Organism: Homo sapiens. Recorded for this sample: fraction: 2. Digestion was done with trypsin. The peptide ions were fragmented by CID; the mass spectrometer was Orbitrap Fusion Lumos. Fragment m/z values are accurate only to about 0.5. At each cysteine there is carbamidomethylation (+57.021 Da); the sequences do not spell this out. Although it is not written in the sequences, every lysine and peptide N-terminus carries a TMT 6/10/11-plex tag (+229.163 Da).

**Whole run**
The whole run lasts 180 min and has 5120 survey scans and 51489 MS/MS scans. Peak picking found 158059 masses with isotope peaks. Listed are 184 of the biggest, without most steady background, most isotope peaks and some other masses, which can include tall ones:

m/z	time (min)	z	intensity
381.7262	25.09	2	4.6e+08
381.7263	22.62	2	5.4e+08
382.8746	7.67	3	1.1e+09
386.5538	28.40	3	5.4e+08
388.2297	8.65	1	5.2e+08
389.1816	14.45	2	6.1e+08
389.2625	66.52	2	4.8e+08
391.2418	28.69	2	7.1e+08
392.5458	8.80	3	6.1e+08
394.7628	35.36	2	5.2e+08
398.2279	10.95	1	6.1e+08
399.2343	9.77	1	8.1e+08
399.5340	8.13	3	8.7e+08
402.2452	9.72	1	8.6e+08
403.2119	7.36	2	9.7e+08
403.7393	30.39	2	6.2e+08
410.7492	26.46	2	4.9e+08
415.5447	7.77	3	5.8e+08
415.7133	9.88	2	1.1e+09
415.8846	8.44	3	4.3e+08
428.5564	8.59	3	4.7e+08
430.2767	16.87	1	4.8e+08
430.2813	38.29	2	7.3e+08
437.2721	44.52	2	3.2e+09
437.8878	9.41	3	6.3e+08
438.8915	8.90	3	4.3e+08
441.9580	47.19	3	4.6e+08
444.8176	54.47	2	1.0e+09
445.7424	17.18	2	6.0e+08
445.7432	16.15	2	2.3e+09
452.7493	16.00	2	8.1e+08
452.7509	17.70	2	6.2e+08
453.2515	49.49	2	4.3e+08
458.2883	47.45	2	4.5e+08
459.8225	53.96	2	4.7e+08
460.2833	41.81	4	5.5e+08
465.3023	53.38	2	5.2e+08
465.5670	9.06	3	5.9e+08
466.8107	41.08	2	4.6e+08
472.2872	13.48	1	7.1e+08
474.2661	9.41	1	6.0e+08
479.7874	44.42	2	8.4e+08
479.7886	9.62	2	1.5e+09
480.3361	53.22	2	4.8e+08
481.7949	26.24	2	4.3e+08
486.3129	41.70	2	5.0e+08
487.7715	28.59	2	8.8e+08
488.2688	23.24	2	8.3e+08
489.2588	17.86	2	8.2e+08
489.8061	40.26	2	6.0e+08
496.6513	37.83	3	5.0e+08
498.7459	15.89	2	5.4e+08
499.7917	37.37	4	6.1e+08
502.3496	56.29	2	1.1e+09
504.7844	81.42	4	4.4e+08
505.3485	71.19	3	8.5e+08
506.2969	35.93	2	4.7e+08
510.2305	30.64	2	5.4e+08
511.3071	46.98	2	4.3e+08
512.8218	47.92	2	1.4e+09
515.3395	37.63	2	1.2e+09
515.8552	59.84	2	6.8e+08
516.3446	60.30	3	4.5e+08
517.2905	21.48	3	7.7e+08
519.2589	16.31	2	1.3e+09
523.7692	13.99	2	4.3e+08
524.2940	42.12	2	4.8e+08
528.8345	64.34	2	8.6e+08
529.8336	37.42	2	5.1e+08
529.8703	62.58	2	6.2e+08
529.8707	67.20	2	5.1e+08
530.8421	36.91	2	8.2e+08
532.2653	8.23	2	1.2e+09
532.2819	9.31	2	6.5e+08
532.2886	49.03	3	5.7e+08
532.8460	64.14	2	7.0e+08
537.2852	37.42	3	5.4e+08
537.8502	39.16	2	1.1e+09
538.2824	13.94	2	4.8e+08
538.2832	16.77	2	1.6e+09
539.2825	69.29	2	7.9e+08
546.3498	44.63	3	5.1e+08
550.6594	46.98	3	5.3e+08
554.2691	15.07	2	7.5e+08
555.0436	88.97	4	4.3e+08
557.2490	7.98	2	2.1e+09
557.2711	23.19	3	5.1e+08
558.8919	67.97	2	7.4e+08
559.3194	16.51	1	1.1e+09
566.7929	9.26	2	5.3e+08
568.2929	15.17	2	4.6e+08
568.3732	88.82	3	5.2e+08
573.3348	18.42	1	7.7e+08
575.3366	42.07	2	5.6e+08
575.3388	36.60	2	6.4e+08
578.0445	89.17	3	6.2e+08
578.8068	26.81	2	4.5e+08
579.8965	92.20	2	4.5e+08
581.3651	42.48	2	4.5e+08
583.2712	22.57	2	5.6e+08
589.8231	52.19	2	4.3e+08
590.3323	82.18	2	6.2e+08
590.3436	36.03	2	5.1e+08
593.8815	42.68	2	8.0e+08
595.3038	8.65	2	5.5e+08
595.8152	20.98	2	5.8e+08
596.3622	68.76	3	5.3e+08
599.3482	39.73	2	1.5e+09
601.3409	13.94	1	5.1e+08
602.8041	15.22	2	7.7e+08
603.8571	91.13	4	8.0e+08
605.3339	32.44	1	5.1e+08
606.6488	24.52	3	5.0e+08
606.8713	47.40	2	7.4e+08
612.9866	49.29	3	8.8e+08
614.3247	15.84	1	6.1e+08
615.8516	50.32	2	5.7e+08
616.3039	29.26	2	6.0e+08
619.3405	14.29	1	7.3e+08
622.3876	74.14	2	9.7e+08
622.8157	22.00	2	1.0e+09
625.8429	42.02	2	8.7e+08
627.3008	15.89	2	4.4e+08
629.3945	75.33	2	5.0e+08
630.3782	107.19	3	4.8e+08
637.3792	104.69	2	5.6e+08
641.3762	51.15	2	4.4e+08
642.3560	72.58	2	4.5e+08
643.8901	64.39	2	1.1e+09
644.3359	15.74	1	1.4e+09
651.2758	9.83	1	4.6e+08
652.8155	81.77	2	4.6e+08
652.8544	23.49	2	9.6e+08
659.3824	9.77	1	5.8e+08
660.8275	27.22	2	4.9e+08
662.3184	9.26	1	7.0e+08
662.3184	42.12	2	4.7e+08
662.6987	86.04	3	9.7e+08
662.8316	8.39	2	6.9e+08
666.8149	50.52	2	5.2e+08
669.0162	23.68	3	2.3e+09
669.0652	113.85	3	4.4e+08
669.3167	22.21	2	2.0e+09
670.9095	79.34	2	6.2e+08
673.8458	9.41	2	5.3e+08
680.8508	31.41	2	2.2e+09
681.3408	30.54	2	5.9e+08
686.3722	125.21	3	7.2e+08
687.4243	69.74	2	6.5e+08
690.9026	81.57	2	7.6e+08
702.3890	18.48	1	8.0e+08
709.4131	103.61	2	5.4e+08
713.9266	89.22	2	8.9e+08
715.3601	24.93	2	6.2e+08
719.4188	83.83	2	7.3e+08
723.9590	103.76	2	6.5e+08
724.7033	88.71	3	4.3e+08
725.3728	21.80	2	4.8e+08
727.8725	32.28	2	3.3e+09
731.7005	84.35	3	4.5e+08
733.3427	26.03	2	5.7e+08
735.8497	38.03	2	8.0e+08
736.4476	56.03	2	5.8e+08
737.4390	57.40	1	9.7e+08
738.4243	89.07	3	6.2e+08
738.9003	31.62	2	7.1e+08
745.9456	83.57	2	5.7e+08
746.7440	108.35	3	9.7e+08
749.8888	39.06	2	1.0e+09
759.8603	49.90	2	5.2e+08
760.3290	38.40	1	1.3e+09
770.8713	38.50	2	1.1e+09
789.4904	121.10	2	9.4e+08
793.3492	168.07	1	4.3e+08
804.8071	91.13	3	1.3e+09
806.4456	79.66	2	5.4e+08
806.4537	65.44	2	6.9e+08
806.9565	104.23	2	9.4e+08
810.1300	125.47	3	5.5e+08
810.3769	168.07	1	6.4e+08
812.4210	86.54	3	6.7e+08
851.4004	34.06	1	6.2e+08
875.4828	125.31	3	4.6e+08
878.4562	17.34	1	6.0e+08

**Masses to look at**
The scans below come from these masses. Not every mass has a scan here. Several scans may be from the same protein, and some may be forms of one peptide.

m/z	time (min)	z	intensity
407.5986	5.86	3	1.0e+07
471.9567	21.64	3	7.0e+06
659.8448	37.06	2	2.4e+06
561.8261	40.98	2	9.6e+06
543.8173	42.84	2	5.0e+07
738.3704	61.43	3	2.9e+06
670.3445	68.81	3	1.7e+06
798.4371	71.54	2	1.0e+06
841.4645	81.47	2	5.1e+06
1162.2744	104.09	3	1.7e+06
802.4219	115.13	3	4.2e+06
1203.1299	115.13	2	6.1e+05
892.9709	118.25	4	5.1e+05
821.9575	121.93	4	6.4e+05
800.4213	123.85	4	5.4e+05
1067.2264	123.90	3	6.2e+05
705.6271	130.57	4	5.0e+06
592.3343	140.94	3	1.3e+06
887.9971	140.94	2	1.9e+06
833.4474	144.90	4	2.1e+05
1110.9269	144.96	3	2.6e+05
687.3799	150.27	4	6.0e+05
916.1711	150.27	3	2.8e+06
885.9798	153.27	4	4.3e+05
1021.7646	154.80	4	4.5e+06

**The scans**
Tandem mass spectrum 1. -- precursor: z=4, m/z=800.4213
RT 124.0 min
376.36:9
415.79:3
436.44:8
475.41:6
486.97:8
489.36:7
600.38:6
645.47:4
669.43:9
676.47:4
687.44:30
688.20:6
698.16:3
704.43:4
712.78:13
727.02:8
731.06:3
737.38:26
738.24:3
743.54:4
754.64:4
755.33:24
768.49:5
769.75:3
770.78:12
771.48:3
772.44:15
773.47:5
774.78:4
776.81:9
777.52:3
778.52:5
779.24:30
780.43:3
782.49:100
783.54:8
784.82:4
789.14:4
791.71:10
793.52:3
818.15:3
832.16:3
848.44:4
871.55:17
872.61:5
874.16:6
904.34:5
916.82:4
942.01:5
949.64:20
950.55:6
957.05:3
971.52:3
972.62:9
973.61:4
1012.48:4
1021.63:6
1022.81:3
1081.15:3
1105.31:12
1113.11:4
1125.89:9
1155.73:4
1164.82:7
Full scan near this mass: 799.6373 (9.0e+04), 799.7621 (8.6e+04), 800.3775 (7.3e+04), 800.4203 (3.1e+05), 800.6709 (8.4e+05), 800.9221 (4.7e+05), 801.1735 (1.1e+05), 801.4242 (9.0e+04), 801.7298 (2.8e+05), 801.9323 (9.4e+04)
ID: EFAVTATPDQYSLCEVSVTPEGVIK, 99%
What each peak is: 949.64 = b7, 871.55 = y6, 770.78 = b12²⁺, 1105.31 = b18-H2O²⁺, 1125.89 = y18²⁺, 972.62 = y7, 376.36 = y1, 727.02 = b11²⁺, 489.36 = y2, 950.55 = b7 M+1, 874.16 = y14²⁺, 872.61 = y6 M+1, 848.44 = b6, 645.47 = y4, 973.61 = y7 M+1, 676.47 = b4, 777.52 = b5, 971.52 = b15²⁺

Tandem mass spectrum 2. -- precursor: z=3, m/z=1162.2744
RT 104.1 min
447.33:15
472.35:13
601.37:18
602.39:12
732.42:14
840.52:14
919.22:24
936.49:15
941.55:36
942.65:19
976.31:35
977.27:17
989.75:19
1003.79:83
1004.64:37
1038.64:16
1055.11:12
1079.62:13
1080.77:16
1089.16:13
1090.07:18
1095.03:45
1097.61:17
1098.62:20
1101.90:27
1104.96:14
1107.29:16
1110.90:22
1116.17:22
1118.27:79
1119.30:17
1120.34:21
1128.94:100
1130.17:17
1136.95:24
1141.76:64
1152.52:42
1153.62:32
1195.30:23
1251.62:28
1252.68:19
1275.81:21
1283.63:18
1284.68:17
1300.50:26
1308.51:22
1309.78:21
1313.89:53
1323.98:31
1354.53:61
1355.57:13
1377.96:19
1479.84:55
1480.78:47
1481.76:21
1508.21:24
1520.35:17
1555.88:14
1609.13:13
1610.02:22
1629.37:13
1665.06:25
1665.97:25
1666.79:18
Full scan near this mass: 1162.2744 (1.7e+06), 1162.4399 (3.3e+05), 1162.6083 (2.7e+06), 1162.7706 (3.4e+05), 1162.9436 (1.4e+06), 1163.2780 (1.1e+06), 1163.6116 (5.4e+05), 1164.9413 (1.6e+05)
ID: LEEMGFTDVGPENKPVSVQETYEAK, 99%
What each peak is: 1003.79 = b14²⁺, 1479.84 = y11, 1480.78 = y11 M+1, 1152.52 = b8, 976.31 = y13²⁺, 1153.62 = b8 M+1, 1251.62 = b9, 1101.90 = b16²⁺, 919.22 = y12²⁺, 1308.51 = b10, 1252.68 = b9 M+1, 1283.63 = y9, 601.37 = b3, 1284.68 = y9 M+1, 1097.61 = y7, 447.33 = y2, 936.49 = b6, 840.52 = y5, 732.42 = b4, 472.35 = b2, 1089.16 = y15²⁺, 1079.62 = y7-H2O

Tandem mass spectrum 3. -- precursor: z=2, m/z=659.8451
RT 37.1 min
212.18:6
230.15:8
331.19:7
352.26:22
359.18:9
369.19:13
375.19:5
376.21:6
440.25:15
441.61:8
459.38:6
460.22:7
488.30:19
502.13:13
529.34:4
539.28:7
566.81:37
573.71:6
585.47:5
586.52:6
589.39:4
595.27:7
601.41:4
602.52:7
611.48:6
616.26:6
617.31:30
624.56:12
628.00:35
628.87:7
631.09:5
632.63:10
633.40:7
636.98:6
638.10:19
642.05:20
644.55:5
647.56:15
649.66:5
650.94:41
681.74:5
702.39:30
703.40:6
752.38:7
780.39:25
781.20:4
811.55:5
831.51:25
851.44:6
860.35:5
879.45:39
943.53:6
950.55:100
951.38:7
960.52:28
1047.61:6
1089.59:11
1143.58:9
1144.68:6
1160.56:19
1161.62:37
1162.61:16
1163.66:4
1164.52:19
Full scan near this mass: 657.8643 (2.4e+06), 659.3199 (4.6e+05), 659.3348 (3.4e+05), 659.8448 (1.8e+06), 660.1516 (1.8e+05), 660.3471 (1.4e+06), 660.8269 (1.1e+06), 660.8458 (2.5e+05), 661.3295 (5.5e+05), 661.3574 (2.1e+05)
ID: EEEYVAPPR, 99%
What each peak is: 950.55 = b6, 650.94 = prec-H2O²⁺, 879.45 = b5, 702.39 = y6, 617.31 = b3, 960.52 = y8, 831.51 = y7, 780.39 = b4, 488.30 = b2, 440.25 = y4, 369.19 = y3, 359.18 = b1, 331.19 = a1, 460.22 = a2, 539.28 = y5, 951.38 = b6 M+1, 752.38 = a4, 1047.61 = b7, 943.53 = y8-NH3, 851.44 = a5, 703.40 = y6 M+1, 781.20 = b4 M+1, 589.39 = a3

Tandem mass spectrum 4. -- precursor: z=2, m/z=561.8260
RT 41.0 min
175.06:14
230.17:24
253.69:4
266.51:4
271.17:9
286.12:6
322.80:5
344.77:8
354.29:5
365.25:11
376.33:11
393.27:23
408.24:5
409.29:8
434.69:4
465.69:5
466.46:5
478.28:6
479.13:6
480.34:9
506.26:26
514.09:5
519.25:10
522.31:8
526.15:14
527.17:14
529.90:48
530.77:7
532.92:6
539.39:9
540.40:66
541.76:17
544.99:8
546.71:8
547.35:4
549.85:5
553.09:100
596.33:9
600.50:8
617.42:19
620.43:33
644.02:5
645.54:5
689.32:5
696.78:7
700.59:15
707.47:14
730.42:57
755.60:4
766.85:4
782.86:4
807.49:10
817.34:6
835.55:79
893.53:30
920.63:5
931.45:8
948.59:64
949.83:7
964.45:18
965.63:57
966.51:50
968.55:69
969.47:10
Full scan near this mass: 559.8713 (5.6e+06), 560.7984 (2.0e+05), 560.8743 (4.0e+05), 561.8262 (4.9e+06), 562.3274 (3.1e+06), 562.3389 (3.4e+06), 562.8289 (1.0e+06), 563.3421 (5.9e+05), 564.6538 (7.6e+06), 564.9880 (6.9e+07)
ID: YINSQLR, 99%
What each peak is: 553.09 = prec-H2O²⁺, 835.55 = b5, 948.59 = b6, 730.42 = y6, 620.43 = b3, 506.26 = b2, 393.27 = b1, 617.42 = y5, 707.47 = b4, 175.06 = y1, 365.25 = a1, 807.49 = a5, 271.17 = y2-NH3, 478.28 = a2, 920.63 = a6

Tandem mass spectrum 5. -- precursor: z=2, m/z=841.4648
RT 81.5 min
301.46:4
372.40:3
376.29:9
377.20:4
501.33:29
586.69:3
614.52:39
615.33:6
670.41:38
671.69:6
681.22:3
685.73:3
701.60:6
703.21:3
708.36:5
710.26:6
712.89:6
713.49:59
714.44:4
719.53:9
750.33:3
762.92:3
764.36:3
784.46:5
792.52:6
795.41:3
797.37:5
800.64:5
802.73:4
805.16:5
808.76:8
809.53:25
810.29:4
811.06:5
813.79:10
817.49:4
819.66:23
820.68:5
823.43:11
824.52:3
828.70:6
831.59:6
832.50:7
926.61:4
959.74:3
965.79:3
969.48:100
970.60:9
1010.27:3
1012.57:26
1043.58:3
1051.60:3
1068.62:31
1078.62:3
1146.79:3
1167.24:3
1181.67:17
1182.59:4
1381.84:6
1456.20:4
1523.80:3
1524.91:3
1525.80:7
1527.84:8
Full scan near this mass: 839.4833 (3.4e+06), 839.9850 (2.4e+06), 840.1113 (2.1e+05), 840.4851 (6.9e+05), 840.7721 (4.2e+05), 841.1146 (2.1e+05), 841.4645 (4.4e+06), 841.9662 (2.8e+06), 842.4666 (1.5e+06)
ID: AAEIVPSDMYK, 99%
What each peak is: 969.48 = y6, 713.49 = b5, 614.52 = b4, 670.41 = y3, 1068.62 = y7, 501.33 = b3, 1012.57 = b8, 1181.67 = y8, 970.60 = y6 M+1, 376.29 = y1, 832.50 = prec-H2O²⁺, 1381.84 = y10, 615.33 = b4 M+1, 792.52 = b6-H2O, 1182.59 = y8 M+1, 714.44 = b5 M+1, 1051.60 = y7-NH3, 372.40 = b2

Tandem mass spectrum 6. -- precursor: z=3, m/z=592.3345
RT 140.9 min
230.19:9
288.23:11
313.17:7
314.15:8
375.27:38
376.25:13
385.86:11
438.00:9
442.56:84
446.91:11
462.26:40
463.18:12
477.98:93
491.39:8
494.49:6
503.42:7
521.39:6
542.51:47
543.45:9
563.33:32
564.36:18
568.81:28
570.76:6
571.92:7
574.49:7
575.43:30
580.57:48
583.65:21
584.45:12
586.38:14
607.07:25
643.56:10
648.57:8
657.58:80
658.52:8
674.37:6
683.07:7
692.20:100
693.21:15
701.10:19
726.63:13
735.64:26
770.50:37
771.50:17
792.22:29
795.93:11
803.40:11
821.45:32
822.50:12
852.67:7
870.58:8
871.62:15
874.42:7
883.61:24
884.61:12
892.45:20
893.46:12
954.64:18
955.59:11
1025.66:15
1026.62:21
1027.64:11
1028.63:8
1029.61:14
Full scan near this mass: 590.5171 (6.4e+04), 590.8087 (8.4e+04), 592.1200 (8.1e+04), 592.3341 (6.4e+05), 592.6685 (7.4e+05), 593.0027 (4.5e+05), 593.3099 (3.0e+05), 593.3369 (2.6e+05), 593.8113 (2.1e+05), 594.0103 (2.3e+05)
ID: ILGAWLAEETSSLR, 99%
What each peak is: 692.20 = b11-H2O²⁺ or y6, 477.98 = b7²⁺, 442.56 = b6²⁺, 657.58 = b10²⁺, 542.51 = b8²⁺, 462.26 = y4, 375.27 = y3, 770.50 = b5, 563.33 = y5, 821.45 = y7, 735.64 = b12-H2O²⁺, 607.07 = b9²⁺, 883.61 = b6, 892.45 = y8, 701.10 = b11²⁺, 954.64 = b7, 771.50 = b5 M+1, 586.38 = prec-H2O³⁺, 376.25 = y3 M+1, 893.46 = y8 M+1, 463.18 = y4 M+1, 822.50 = y7 M+1, 884.61 = b6 M+1, 955.59 = b7 M+1, 446.91 = y8²⁺, 803.40 = y7-H2O, 288.23 = y2, 648.57 = b10-H2O²⁺, 503.42 = y9²⁺, 874.42 = y8-H2O, 674.37 = y6-H2O, 494.49 = y9-H2O²⁺

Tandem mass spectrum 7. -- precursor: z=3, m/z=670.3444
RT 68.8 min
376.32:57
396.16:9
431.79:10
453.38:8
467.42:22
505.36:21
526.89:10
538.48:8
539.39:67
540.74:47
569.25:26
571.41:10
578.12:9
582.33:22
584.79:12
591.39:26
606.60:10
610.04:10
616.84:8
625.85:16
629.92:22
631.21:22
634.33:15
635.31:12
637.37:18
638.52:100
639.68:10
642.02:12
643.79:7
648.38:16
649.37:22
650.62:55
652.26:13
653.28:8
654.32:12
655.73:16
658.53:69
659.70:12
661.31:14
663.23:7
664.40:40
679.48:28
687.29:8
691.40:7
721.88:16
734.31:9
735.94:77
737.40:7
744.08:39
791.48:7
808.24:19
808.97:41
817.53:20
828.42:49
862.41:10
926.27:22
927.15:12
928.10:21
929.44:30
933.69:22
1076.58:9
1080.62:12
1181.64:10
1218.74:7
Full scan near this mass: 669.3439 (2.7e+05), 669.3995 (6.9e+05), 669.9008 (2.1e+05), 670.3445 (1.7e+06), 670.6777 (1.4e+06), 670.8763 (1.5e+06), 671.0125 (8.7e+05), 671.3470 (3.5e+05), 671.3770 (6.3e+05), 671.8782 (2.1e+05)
ID: RFEEAAFTCEYK, 99%
What each peak is: 735.94 = b10²⁺, 539.39 = y2, 376.32 = y1, 828.42 = y4, 540.74 = b7²⁺, 664.40 = prec-H2O³⁺, 929.44 = y5, 591.39 = b8²⁺, 582.33 = b8-H2O²⁺, 467.42 = b6²⁺, 505.36 = a2, 817.53 = b11²⁺, 634.33 = a3, 1080.62 = b7, 862.41 = b5, 610.04 = y8²⁺, 431.79 = b5²⁺, 1181.64 = b8, 1076.58 = y6, 396.16 = b4²⁺, 791.48 = b4, 1218.74 = y8

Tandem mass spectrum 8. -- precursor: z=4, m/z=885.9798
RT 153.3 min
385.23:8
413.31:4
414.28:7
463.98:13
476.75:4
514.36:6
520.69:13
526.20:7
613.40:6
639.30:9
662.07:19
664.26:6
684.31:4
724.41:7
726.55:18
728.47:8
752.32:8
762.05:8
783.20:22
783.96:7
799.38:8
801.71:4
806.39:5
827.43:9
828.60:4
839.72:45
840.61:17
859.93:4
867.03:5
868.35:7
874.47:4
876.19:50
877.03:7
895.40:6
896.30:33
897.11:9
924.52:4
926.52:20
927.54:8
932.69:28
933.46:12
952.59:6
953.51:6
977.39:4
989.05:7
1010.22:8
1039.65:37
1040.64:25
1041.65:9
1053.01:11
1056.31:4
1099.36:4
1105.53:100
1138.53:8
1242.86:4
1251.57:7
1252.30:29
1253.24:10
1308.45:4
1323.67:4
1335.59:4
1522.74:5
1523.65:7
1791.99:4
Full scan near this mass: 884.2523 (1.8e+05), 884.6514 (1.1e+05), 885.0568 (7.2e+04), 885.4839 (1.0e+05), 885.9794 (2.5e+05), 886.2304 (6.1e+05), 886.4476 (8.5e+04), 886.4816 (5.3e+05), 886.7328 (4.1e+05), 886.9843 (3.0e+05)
ID: TVLGQVVLPGEELLLPEQEDAEGPGGAVERPL, 90%
What each peak is: 876.19 = y17²⁺, 839.72 = b14²⁺, 1039.65 = b8, 896.30 = b15²⁺, 932.69 = y18²⁺, 1040.64 = b8 M+1, 783.20 = b13²⁺, 926.52 = b7, 662.07 = b11²⁺, 726.55 = b12²⁺, 463.98 = b7²⁺, 827.43 = b6 or y16²⁺, 799.38 = a6, 728.47 = b5, 927.54 = b7 M+1, 385.23 = y3, 989.05 = y19²⁺, 1251.57 = y24²⁺, 724.41 = y7-NH3, 613.40 = y5, 952.59 = y10, 895.40 = y9, 514.36 = y4, 867.03 = y17-H2O²⁺, 1308.45 = y25²⁺, 1323.67 = b23²⁺, 476.75 = y10²⁺, 684.31 = y6

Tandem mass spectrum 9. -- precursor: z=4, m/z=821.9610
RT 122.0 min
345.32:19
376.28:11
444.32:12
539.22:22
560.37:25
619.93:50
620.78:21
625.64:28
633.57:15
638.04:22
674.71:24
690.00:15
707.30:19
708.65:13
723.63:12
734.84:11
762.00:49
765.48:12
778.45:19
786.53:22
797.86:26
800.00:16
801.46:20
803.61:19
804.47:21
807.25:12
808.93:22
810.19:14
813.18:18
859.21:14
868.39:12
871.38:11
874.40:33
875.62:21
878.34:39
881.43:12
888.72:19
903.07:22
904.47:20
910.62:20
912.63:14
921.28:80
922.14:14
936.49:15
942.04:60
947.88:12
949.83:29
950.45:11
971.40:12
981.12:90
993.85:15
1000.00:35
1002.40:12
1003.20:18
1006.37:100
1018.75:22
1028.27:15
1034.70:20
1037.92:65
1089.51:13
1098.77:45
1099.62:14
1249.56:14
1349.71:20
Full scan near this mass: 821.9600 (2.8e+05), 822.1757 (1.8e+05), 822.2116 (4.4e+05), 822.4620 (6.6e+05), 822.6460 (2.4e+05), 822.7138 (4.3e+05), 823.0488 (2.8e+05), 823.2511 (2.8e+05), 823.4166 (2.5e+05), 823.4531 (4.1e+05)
ID: ISILPQKPYNDIGIGQSQDDSIVGLR, 99%
What each peak is: 1006.37 = b14²⁺, 921.28 = b12²⁺, 619.93 = b7²⁺, 1098.77 = b16²⁺, 874.40 = y8, 949.83 = b13²⁺, 638.04 = y12²⁺, 1034.70 = b15²⁺, 345.32 = y3, 1089.51 = y10, 1002.40 = y9, 807.25 = b10²⁺, 444.32 = y4, 881.43 = b6

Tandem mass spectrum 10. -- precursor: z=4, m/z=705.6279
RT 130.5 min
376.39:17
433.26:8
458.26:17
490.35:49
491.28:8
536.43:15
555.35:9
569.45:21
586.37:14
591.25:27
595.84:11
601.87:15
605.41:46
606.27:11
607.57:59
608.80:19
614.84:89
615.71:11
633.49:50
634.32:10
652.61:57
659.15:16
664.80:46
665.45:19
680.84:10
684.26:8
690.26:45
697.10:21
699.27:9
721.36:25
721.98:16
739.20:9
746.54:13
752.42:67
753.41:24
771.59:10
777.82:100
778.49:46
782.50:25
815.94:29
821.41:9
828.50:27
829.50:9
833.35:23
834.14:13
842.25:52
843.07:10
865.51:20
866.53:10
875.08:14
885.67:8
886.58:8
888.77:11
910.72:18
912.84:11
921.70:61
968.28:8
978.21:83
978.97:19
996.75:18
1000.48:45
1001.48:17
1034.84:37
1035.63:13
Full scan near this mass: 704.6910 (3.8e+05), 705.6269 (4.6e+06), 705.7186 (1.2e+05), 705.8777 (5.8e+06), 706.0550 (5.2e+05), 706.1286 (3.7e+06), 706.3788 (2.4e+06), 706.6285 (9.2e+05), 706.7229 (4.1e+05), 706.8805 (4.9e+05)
ID: unidentified

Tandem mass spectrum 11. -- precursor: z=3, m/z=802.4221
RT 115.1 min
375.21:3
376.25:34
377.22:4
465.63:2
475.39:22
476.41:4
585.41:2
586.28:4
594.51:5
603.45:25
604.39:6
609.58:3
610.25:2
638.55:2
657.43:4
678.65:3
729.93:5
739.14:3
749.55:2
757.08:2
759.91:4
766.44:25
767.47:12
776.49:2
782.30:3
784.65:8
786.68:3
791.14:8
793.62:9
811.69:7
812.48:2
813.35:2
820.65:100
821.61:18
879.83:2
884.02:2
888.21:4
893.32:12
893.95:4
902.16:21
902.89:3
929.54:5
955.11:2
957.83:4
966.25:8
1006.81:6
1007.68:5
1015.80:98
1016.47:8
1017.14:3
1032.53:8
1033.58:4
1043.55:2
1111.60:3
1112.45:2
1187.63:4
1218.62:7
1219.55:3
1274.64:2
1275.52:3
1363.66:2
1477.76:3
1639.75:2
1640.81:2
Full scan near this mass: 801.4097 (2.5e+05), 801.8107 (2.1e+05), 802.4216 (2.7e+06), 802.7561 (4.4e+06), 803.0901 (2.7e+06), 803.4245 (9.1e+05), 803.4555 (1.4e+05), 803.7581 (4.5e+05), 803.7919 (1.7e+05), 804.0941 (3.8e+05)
ID: LGLGSYPDWGSNYYQVK, 99%
What each peak is: 820.65 = b13²⁺, 1015.80 = b16²⁺, 376.25 = y1, 603.45 = y3, 766.44 = y4, 475.39 = y2, 902.16 = b14²⁺, 767.47 = y4 M+1, 893.32 = b14-H2O²⁺ or b14-NH3²⁺, 793.62 = y11²⁺, 966.25 = b15²⁺, 784.65 = y11-H2O²⁺, 1032.53 = b8, 1218.62 = b9, 604.39 = y3 M+1, 729.93 = b12-H2O²⁺, 929.54 = y5, 594.51 = y8²⁺, 476.41 = y2 M+1, 1033.58 = b8 M+1, 1187.63 = y8, 377.22 = y1 M+1, 657.43 = b5, 1219.55 = b9 M+1, 1275.52 = b10, 1640.81 = b13 M+1, 638.55 = b10²⁺, 1043.55 = y6, 585.41 = y3-H2O, 1639.75 = b13

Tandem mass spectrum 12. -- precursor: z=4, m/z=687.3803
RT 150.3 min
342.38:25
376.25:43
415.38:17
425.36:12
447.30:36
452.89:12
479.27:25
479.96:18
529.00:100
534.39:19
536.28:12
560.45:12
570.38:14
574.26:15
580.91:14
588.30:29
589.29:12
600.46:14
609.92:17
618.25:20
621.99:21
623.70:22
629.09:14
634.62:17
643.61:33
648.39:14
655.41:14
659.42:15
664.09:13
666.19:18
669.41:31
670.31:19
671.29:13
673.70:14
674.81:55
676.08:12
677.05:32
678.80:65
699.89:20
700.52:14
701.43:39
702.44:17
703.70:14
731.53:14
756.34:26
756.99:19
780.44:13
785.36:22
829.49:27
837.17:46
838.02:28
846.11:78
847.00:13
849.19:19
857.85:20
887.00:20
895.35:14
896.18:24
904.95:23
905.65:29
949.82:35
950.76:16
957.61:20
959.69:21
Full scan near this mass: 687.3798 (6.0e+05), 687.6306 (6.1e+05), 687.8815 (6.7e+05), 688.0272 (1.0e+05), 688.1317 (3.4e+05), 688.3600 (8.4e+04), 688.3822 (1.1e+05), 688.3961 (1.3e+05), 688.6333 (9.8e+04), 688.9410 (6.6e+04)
ID: GSLTIQQVNDLLDSIASNNSAK, 99%
What each peak is: 529.00 = b8²⁺, 846.11 = y14²⁺, 674.81 = y11²⁺, 376.25 = y1, 701.43 = b5, 447.30 = y2, 949.82 = b16²⁺, 588.30 = b4, 829.49 = b6, 959.69 = y16²⁺, 699.89 = b11²⁺, 957.61 = b7, 534.39 = y3, 702.44 = b5 M+1, 648.39 = y4, 570.38 = b4-H2O, 731.53 = y12²⁺, 589.29 = b4 M+1

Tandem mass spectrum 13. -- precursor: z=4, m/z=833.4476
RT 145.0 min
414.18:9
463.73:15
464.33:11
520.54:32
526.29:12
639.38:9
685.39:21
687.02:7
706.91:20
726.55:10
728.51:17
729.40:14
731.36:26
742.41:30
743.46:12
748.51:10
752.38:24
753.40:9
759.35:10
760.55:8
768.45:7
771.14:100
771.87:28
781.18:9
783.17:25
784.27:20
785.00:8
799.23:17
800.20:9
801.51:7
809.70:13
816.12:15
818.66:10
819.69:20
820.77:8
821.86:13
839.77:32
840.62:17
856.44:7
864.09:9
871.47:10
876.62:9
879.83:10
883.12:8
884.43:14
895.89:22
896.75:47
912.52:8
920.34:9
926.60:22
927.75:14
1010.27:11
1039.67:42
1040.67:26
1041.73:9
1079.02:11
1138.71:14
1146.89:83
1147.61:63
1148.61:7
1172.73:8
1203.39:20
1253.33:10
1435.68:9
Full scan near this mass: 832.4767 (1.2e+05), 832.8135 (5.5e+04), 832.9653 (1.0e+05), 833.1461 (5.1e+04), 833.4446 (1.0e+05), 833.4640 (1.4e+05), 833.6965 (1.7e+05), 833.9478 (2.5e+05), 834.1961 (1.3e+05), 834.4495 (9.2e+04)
Compared with scan 8, the neutral mass is about 210.13 Da lighter. The peaks in common include that scan's b5, b7, b8 and b14²⁺. Shifted by that mass, divided by the ion's charge: scan 8's y9 to 685.39 (y7 here), y10 to 742.41 (y8 here), y17²⁺ to 771.14 (y15²⁺ here), y24²⁺ to 1146.89 (y22²⁺ here), y25²⁺ to 1203.39 (y23²⁺ here).
ID: TVLGQVVLPGEELLLPEQEDAEGPGGAVER, 60%; none of these, 40%
What each peak is: 771.14 = y15²⁺, 1146.89 = y22²⁺, 1039.67 = b8, 520.54 = b8²⁺, 839.77 = b14²⁺, 742.41 = y8, 1040.67 = b8 M+1, 926.60 = b7, 685.39 = y7, 1203.39 = y23²⁺, 728.51 = b5, 927.75 = b7 M+1, 743.46 = y8 M+1, 871.47 = y9

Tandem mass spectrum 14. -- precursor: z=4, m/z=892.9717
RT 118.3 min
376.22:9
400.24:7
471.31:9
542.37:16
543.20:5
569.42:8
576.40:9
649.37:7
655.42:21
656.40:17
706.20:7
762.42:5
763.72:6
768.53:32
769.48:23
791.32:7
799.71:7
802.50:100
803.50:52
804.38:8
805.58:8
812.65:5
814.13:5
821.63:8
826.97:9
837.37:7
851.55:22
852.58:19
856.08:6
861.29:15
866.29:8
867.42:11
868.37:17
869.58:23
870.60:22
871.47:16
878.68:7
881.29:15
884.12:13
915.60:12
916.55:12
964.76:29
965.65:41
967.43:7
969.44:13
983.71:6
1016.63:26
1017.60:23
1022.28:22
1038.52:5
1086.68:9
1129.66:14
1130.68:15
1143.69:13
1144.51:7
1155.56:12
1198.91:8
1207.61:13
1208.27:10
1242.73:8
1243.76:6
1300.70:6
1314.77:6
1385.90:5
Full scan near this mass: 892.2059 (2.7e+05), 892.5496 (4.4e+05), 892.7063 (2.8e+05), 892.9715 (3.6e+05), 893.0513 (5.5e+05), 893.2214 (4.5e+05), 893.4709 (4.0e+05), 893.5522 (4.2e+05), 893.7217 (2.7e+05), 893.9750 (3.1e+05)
ID: QPNEN[Deamidated]GVSVQNENFEEIINLPIGSKPSR, 75%; none of these, 25%
What each peak is: 1022.28 = y16²⁺, 1143.69 = y18²⁺, 1207.61 = y19²⁺, 969.44 = b7, 1155.56 = b9, 1086.68 = y17²⁺, 826.97 = y13²⁺, 569.42 = b3, 649.37 = y10²⁺, 706.20 = y11²⁺, 1300.70 = y21²⁺, 762.42 = y12²⁺, 1038.52 = b8-H2O

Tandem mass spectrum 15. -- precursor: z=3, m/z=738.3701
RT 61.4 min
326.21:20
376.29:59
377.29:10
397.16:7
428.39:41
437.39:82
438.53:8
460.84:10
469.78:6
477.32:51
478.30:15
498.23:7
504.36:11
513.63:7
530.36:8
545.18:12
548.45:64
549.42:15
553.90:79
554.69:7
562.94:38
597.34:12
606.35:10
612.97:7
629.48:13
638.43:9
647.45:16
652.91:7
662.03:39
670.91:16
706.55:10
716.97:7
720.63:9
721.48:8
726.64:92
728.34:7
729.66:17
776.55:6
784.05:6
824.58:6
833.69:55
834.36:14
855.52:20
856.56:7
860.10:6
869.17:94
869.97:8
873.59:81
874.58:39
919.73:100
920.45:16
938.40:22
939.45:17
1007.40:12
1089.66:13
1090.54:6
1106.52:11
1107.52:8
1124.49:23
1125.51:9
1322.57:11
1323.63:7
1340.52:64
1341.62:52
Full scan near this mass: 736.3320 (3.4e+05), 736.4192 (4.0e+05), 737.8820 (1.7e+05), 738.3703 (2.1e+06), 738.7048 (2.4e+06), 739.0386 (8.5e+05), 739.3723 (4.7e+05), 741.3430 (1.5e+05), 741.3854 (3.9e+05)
ID: AET[Phospho]PTESVSEPEVATK, 90%; AETPT[Phospho]ESVSEPEVATK, 5%
What each peak is for the leading candidate: 919.73 = b15²⁺, 869.17 = b14²⁺, 437.39 = y6²⁺, 873.59 = y6, 553.90 = b8-H2O²⁺, 1340.52 = b10, 548.45 = y3, 376.29 = y1, 833.69 = b13²⁺, 1341.62 = b10 M+1, 477.32 = y2, 662.03 = b10-H2O²⁺, 874.58 = y6 M+1, 562.94 = b8²⁺, 1124.49 = b8, 938.40 = b6, 855.52 = y6-H2O, 647.45 = y4, 920.45 = b6-H2O, 670.91 = b10²⁺, 478.30 = y2 M+1, 549.42 = y3 M+1, 629.48 = y10-H2O²⁺ or y4-H2O, 1089.66 = y8, 545.18 = y8²⁺, 597.34 = b9-H2O²⁺, 1007.40 = b7-H2O, 1322.57 = b10-H2O, 1106.52 = b8-H2O, 377.29 = y1 M+1, 606.35 = b9²⁺, 638.43 = y10²⁺, 1125.51 = b8 M+1, 530.36 = y3-H2O, 1107.52 = b8-H2O M+1, 1323.63 = b10-H2O M+1, 1090.54 = y8 M+1, 776.55 = y5, 824.58 = b13-H2O²⁺, 784.05 = b12²⁺, 469.78 = b6²⁺, 860.10 = b14-H2O²⁺

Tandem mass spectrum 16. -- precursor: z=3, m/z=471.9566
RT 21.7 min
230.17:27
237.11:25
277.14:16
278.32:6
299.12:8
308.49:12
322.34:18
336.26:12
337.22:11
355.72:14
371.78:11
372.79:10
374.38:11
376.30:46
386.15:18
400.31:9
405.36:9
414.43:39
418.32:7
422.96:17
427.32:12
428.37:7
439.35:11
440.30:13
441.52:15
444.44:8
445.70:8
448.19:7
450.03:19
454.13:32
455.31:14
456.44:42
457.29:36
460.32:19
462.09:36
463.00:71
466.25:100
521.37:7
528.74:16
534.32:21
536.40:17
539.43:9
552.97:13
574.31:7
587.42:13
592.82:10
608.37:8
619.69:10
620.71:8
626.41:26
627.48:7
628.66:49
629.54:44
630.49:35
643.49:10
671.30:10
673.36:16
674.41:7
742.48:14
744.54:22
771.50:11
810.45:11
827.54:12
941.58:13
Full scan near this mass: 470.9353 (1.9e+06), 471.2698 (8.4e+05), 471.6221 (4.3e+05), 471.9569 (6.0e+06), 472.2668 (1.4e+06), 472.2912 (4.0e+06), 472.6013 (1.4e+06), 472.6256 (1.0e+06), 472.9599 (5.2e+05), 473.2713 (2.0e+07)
ID: RAVSPSNPK, 99%
What each peak is: 466.25 = prec-H2O³⁺, 376.30 = y1, 414.43 = b6²⁺, 322.34 = b4²⁺, 386.15 = b1 or y5²⁺, 440.30 = b2-NH3, 941.58 = b7, 587.42 = y3, 827.54 = b6, 771.50 = y5, 439.35 = b2-H2O, 643.49 = b4, 539.43 = b3-NH3

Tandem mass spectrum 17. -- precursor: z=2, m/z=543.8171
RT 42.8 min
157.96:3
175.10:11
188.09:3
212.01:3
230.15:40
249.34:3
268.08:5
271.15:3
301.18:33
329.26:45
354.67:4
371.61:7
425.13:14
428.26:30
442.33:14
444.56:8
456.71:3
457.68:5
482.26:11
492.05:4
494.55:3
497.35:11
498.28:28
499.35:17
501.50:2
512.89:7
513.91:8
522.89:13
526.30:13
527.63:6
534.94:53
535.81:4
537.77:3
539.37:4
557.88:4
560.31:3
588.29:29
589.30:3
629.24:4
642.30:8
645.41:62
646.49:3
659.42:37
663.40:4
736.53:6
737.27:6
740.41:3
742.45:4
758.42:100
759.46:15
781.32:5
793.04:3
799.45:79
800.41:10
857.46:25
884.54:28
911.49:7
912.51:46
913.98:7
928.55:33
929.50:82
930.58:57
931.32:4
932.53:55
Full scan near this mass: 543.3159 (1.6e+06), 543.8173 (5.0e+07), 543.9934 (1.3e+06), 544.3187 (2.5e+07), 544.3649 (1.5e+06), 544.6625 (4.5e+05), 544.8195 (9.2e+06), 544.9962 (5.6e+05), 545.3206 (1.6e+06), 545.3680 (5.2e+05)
ID: VVCGPGLR, 99%
What each peak is: 758.42 = y7, 799.45 = b6, 645.41 = b4, 534.94 = prec-H2O²⁺, 912.51 = b7, 329.26 = b1, 659.42 = y6, 301.18 = a1, 428.26 = b2, 588.29 = b3, 884.54 = a7, 499.35 = y5, 759.46 = y7 M+1, 442.33 = y4, 482.26 = y5-NH3, 175.10 = y1, 800.41 = b6 M+1, 642.30 = y6-NH3, 742.45 = b5, 589.30 = b3 M+1, 646.49 = b4 M+1, 560.31 = a3, 271.15 = y2-NH3, 740.41 = y7-H2O

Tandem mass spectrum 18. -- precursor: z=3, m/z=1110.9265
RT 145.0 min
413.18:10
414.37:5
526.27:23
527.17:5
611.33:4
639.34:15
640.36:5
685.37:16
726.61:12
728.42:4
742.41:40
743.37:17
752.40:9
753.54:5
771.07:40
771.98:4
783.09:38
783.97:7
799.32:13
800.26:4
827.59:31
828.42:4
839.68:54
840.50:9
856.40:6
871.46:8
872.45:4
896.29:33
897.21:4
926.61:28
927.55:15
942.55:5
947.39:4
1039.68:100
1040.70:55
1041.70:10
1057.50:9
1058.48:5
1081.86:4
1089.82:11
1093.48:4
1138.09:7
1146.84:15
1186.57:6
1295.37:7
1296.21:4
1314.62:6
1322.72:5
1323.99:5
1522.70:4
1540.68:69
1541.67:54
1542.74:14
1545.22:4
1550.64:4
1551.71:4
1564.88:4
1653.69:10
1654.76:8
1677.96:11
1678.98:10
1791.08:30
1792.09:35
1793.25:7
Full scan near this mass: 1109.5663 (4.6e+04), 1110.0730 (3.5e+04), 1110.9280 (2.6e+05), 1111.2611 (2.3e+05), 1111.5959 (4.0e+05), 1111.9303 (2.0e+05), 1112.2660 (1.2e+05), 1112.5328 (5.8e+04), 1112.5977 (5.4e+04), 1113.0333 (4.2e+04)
Relative to scan 8, this peptide measures about 210.13 Da lighter. The peaks in common include that scan's b5, b7, b8, b12²⁺, b13²⁺, b14²⁺, b15²⁺ and b23²⁺. Moved by the same mass, divided by the ion's charge: scan 8's y9 to 685.37 (y7 here), y10 to 742.41 (y8 here), y17²⁺ to 771.07 (y15²⁺ here), y24²⁺ to 1146.84 (y22²⁺ here).
ID: TVLGQVVLPGEELLLPEQEDAEGPGGAVER, 99%
What each peak is: 1039.68 = b8, 1540.68 = y15, 1040.70 = b8 M+1, 839.68 = b14²⁺, 1541.67 = y15 M+1, 771.07 = y15²⁺, 742.41 = y8, 783.09 = b13²⁺, 1792.09 = b15 M+1, 896.29 = b15²⁺, 827.59 = y16²⁺ or b6, 1791.08 = b15, 926.61 = b7, 743.37 = y8 M+1, 685.37 = y7, 927.55 = b7 M+1, 1146.84 = y22²⁺, 726.61 = b12²⁺, 1677.96 = b14, 1678.98 = b14 M+1, 1653.69 = y16, 1057.50 = y11, 871.46 = y9, 1654.76 = y16 M+1, 1295.37 = b22²⁺, 1186.57 = y12, 1314.62 = y13, 1058.48 = y11 M+1, 1322.72 = b11, 1323.99 = b23²⁺, 942.55 = y10, 1522.70 = y15-H2O, 1564.88 = b13, 728.42 = b5, 872.45 = y9 M+1

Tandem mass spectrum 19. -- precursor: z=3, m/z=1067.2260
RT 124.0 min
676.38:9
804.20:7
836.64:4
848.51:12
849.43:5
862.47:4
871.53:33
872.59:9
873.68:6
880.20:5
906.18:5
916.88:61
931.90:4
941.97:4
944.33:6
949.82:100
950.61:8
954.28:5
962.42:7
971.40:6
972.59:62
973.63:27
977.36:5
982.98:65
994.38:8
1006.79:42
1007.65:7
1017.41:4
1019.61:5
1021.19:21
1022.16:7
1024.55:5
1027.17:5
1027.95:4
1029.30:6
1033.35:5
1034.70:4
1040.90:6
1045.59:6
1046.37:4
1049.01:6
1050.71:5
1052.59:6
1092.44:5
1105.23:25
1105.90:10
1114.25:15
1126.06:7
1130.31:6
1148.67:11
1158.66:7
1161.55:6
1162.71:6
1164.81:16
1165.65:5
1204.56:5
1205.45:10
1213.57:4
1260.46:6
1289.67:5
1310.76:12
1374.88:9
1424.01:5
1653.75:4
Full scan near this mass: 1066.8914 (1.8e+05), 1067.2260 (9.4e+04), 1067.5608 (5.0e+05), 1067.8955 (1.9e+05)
ID: EFAVTATPDQYSLCEVSVTPEGVIK selected as M+1, 90%
What each peak is: 972.59 = y7, 871.53 = y6, 973.63 = y7 M+1, 1105.23 = b18-H2O²⁺, 1021.19 = b16²⁺, 1164.81 = b19²⁺, 1114.25 = b18²⁺, 848.51 = b6, 676.38 = b4, 872.59 = y6 M+1, 962.42 = b15-H2O²⁺, 1158.66 = y9, 1161.55 = b9, 849.43 = b6 M+1, 1019.61 = y16²⁺, 1289.67 = b10

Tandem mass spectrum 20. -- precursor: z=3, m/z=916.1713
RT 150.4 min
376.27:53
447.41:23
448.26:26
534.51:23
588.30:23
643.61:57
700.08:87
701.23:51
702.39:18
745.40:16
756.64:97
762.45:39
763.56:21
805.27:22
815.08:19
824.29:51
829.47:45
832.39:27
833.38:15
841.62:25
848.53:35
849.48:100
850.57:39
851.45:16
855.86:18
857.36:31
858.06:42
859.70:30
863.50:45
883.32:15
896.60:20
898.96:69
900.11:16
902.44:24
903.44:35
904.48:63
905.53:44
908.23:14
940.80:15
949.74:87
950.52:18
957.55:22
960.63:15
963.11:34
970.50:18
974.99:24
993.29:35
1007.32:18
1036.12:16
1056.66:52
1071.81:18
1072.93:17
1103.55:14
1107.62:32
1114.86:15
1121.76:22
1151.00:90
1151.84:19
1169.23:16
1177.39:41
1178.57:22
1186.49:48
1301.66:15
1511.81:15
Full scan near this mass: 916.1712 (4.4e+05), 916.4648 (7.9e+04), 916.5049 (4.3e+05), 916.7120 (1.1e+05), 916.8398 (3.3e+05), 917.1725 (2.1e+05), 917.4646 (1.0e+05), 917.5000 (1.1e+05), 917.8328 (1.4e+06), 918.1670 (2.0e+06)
Same neutral mass as scan 12, in a different charge state and at about the same time. Shared peaks include that scan's b4, b6, b7, b11²⁺, b16²⁺, y1 and y2.
ID: GSLTIQQVNDLLDSIASNNSAK, 99%
What each peak is: 849.48 = y6, 756.64 = b12²⁺, 1151.00 = b20²⁺, 700.08 = b11²⁺, 949.74 = b16²⁺, 376.27 = y1, 1056.66 = b8, 829.47 = b6, 1177.39 = b21-H2O²⁺, 850.57 = y6 M+1, 762.45 = y5, 848.53 = b14-H2O²⁺, 993.29 = b17²⁺, 857.36 = b14²⁺, 832.39 = y6-NH3, 902.44 = y7-H2O, 447.41 = y2, 588.30 = b4, 1121.76 = y19-H2O²⁺, 957.55 = b7, 763.56 = y5 M+1, 745.40 = y5-NH3, 1511.81 = b12, 833.38 = y6-NH3 M+1, 1103.55 = y9-NH3

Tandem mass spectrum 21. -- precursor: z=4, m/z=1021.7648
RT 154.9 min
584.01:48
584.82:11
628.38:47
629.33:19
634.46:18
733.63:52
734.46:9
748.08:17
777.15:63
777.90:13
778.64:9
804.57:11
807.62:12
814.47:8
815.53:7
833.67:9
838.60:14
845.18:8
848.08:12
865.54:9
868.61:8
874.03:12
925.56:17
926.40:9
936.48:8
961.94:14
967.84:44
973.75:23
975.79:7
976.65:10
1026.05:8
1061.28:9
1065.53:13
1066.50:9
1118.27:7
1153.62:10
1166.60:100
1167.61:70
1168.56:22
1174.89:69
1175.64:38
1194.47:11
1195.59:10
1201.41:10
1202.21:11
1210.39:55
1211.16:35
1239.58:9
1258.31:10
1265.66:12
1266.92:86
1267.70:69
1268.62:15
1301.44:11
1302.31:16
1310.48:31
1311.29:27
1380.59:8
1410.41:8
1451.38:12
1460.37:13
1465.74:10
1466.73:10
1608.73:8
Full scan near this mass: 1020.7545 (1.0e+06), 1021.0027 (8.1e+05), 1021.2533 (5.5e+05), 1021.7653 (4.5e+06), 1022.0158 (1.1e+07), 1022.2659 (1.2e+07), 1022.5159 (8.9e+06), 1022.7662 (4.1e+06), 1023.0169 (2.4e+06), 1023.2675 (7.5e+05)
ID: TLYEEAEEANDLSQQVANLAISPTTPGPTWPGDALR, 90%
What each peak is: 1166.60 = y11, 1266.92 = b21²⁺, 1167.61 = y11 M+1, 1174.89 = b19²⁺, 777.15 = y15²⁺, 1210.39 = b20²⁺, 733.63 = y14²⁺, 584.01 = y11²⁺, 628.38 = y6, 1310.48 = b22²⁺, 629.33 = y6 M+1, 634.46 = y12²⁺, 925.56 = y18²⁺, 1065.53 = b7, 1265.66 = b9, 1194.47 = b8, 1301.44 = b22-H2O²⁺, 1201.41 = b20-H2O²⁺, 1466.73 = a11, 1465.74 = y14, 833.67 = y16²⁺, 865.54 = b5, 1066.50 = b7 M+1, 1239.58 = y24²⁺, 936.48 = b6, 1410.41 = y27²⁺, 814.47 = y7, 1118.27 = b18²⁺

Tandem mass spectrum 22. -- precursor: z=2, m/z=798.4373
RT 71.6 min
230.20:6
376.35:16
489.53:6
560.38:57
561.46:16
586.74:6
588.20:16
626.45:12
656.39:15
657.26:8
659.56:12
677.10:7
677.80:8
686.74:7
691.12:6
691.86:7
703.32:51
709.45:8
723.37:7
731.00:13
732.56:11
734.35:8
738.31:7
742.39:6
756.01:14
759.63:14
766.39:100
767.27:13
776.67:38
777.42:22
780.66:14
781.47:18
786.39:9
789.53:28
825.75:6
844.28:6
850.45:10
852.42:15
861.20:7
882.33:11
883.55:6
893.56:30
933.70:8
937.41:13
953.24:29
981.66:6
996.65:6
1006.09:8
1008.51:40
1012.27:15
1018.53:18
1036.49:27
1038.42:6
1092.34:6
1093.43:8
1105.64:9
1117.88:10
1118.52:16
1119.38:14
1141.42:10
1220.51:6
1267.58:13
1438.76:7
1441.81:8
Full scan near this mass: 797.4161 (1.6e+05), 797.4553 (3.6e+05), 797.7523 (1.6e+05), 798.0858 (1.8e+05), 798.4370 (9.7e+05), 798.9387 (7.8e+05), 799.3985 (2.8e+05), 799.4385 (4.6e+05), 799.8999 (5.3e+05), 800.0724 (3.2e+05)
ID: VSGDDFSVPSK, 99%
What each peak is: 560.38 = y3, 703.32 = b5, 1008.51 = y7, 893.56 = y6, 789.53 = prec-H2O²⁺, 1036.49 = b8, 1018.53 = b8-H2O, 588.20 = b4, 561.46 = y3 M+1, 376.35 = y1, 937.41 = b7, 1267.58 = y10, 659.56 = y4, 850.45 = b6, 1105.64 = y8-H2O or a9, 1220.51 = b10

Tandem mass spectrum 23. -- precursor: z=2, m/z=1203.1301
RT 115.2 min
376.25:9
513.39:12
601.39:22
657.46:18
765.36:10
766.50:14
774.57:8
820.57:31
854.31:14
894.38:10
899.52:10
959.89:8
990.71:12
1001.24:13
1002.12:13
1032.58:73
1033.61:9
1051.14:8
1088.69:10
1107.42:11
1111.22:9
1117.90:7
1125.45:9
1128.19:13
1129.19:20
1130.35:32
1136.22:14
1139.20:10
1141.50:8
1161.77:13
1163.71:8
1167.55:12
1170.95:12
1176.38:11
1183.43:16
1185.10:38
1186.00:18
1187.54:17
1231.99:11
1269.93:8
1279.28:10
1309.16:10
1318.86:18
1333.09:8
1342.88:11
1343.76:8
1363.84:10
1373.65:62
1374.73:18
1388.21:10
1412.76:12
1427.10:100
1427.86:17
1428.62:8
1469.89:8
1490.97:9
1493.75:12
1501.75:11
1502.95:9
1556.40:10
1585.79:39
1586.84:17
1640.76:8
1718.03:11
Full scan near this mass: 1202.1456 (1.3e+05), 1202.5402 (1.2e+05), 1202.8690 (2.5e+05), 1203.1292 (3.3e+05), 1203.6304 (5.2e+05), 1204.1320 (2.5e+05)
The same neutral mass as scan 11, in a different charge state and at about the same time. Shared peaks include scan 11's b5, b8, y1, y4 and y8.
ID: LGLGSYPDWGSNYYQVK, 99%
What each peak is: 1032.58 = b8, 1373.65 = y9, 1585.79 = y11, 820.57 = b6, 1374.73 = y9 M+1, 657.46 = b5, 1586.84 = y11 M+1, 1187.54 = y8, 766.50 = y4, 513.39 = b3, 899.52 = b7-H2O, 1033.61 = b8 M+1, 376.25 = y1

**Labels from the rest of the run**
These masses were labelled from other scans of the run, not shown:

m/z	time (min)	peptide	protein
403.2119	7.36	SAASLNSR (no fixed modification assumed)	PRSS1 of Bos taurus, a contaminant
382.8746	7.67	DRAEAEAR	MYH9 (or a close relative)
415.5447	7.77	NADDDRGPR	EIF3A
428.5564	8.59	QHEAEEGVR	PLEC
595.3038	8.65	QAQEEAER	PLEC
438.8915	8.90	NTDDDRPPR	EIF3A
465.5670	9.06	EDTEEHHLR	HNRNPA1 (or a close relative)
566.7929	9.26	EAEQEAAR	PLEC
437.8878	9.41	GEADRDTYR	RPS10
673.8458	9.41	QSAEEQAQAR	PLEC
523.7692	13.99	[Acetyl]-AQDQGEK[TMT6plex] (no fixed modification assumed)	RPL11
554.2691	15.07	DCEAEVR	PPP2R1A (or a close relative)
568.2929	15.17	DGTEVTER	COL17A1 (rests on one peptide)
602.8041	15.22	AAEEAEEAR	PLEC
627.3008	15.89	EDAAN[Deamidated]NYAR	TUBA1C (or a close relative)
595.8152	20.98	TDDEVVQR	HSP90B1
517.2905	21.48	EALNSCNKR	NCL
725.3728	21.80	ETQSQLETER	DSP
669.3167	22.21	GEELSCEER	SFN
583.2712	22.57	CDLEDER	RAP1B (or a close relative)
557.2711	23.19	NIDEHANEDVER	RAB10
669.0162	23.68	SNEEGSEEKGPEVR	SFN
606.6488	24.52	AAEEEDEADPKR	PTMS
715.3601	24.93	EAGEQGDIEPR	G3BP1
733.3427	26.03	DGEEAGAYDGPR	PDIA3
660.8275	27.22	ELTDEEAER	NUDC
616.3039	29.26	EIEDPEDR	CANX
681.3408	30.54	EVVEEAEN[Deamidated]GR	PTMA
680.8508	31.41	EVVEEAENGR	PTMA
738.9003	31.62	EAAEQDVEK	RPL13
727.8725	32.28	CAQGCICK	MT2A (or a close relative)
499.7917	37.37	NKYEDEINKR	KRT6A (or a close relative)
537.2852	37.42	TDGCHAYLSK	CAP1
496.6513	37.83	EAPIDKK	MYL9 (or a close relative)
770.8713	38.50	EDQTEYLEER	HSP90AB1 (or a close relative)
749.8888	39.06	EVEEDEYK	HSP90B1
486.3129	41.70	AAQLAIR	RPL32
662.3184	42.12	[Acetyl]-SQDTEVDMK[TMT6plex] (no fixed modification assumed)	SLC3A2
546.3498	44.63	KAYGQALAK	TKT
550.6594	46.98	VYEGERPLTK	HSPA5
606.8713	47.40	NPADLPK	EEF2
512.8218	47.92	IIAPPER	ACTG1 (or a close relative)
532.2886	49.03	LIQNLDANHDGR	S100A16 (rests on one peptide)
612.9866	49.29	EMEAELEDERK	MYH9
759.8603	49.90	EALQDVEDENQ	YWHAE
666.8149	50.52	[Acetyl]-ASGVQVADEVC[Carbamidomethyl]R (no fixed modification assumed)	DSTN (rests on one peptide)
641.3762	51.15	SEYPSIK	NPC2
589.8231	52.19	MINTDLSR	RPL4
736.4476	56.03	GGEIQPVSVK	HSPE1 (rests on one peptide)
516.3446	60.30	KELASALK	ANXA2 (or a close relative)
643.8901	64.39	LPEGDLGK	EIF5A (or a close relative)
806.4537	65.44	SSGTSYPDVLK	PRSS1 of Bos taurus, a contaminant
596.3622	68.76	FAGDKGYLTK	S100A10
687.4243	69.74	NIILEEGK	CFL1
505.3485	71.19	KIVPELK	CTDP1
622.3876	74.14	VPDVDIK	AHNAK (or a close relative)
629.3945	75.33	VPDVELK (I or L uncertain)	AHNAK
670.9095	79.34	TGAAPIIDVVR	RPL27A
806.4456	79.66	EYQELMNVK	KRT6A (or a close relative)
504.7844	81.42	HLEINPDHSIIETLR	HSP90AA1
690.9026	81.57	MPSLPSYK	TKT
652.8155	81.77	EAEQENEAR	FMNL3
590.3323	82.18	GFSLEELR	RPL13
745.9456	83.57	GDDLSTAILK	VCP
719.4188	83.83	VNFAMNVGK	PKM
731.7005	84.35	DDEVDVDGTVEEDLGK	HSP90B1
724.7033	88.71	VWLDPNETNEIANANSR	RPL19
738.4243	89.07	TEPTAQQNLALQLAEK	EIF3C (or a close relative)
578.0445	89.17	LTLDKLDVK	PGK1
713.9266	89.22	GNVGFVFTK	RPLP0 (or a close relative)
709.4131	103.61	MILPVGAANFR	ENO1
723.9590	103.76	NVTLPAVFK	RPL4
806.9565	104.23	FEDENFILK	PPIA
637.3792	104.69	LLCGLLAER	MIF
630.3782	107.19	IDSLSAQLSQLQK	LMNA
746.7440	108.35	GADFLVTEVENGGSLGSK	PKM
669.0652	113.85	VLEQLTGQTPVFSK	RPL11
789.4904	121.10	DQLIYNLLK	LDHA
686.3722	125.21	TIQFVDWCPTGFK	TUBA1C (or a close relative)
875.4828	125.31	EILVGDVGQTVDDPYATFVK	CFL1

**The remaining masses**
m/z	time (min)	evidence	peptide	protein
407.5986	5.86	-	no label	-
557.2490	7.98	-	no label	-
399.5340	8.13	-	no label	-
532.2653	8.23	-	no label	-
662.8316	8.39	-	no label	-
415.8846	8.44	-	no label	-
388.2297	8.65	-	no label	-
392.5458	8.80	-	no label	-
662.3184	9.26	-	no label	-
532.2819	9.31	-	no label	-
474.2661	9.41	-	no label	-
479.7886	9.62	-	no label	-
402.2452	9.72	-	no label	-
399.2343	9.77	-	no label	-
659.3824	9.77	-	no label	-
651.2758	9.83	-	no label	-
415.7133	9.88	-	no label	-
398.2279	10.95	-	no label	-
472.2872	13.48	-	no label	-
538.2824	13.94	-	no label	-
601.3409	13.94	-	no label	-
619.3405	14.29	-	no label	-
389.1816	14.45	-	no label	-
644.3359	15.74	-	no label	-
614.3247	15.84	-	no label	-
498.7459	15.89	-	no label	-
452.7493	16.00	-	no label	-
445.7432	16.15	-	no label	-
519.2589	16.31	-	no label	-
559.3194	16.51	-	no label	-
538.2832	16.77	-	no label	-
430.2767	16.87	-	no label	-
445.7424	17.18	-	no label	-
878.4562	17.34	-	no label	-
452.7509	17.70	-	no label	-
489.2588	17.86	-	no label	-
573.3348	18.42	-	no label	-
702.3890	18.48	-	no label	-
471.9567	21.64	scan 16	RAVSPSNPK	MAP7
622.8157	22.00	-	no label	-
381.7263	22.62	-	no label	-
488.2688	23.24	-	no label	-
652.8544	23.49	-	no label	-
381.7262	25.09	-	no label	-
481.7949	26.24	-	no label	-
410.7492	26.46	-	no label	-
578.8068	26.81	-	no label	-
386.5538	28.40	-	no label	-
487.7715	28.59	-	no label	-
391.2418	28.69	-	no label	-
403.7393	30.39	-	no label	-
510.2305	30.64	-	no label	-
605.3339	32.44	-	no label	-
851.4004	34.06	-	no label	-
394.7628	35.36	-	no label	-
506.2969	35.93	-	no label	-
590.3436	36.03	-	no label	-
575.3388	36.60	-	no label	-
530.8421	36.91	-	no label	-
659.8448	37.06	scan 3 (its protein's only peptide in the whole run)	EEEYVAPPR	TRAF3IP2 (rests on one peptide)
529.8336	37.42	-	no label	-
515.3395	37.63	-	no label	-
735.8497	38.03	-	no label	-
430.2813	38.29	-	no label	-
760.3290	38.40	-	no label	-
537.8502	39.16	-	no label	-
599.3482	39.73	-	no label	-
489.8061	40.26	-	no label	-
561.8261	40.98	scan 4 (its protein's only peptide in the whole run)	YINSQLR	HERC2P3 (or a close relative) (rests on one peptide)
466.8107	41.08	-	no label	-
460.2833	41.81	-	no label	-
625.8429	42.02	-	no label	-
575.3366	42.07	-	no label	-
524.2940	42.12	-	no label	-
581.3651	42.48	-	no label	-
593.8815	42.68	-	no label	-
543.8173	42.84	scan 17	VVCGPGLR	EXOSC3
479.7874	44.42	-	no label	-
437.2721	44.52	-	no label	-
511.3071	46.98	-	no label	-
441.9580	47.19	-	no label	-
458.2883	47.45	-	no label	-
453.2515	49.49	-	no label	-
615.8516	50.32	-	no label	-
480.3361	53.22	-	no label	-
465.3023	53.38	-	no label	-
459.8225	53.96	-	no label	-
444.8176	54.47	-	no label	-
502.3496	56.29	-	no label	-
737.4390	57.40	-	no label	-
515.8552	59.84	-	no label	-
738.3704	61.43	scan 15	AET[Phospho]PTESVSEPEVATK (site uncertain)	LIG1
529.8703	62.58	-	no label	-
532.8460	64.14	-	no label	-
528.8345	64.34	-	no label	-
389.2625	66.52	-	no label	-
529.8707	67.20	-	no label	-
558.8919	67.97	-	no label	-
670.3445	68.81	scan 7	RFEEAAFTCEYK	LIG1
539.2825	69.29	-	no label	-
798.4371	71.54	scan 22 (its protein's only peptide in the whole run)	VSGDDFSVPSK	TTF1 (rests on one peptide)
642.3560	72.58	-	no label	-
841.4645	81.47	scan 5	AAEIVPSDMYK	LIG4
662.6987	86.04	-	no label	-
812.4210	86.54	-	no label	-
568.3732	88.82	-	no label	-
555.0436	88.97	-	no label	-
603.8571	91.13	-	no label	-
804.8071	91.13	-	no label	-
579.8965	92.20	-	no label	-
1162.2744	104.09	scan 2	LEEMGFTDVGPENKPVSVQETYEAK	SEPTIN10
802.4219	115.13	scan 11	LGLGSYPDWGSNYYQVK	FLAD1
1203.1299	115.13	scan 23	LGLGSYPDWGSNYYQVK	FLAD1
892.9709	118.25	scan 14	QPNEN[Deamidated]GVSVQNENFEEIINLPIGSKPSR (uncertain)	MAP7, if the peptide is right
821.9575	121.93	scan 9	ISILPQKPYNDIGIGQSQDDSIVGLR	RAPGEF2
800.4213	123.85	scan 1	EFAVTATPDQYSLCEVSVTPEGVIK	RAPGEF2
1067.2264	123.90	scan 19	EFAVTATPDQYSLCEVSVTPEGVIK selected as M+1	RAPGEF2
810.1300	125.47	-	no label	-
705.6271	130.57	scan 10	no label	-
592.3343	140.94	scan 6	ILGAWLAEETSSLR	NCDN
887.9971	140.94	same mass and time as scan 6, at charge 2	ILGAWLAEETSSLR	NCDN
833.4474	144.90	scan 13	TVLGQVVLPGEELLLPEQEDAEGPGGAVER (uncertain)	EXOSC3, if the peptide is right
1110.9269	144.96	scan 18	TVLGQVVLPGEELLLPEQEDAEGPGGAVER	EXOSC3
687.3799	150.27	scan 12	GSLTIQQVNDLLDSIASNNSAK	LIG4
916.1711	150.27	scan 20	GSLTIQQVNDLLDSIASNNSAK	LIG4
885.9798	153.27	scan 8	TVLGQVVLPGEELLLPEQEDAEGPGGAVERPL	EXOSC3
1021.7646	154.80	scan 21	TLYEEAEEANDLSQQVANLAISPTTPGPTWPGDALR	NCDN
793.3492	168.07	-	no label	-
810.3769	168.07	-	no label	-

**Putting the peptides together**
- Scans 1, 9 and 19: 2 peptides of Rap guanine nucleotide exchange factor 2 (RAPGEF2, Q9Y4G8). These scans cover residues 542-567 and 640-664 of its 1499 residues.
- Scans 5, 12 and 20: 2 peptides of DNA ligase 4 (LIG4, P49917). These scans cover residues 141-162 and 561-571 of its 911 residues.
- Scans 6 and 21: 2 peptides of Neurochondrin (NCDN, Q9UBB6). These scans cover residues 398-411 and 427-462 of its 729 residues.
- Scans 7 and 15: 2 peptides of DNA ligase 1 (LIG1, P18858). These scans cover residues 193-208 and 557-568 of its 919 residues.
- Scans 8, 17 and 18: 3 peptides of Exosome complex component RRP40 (EXOSC3, Q9NQT5). These scans cover residues 22-53 and 65-72 of its 275 residues. Scan 13 may belong here too.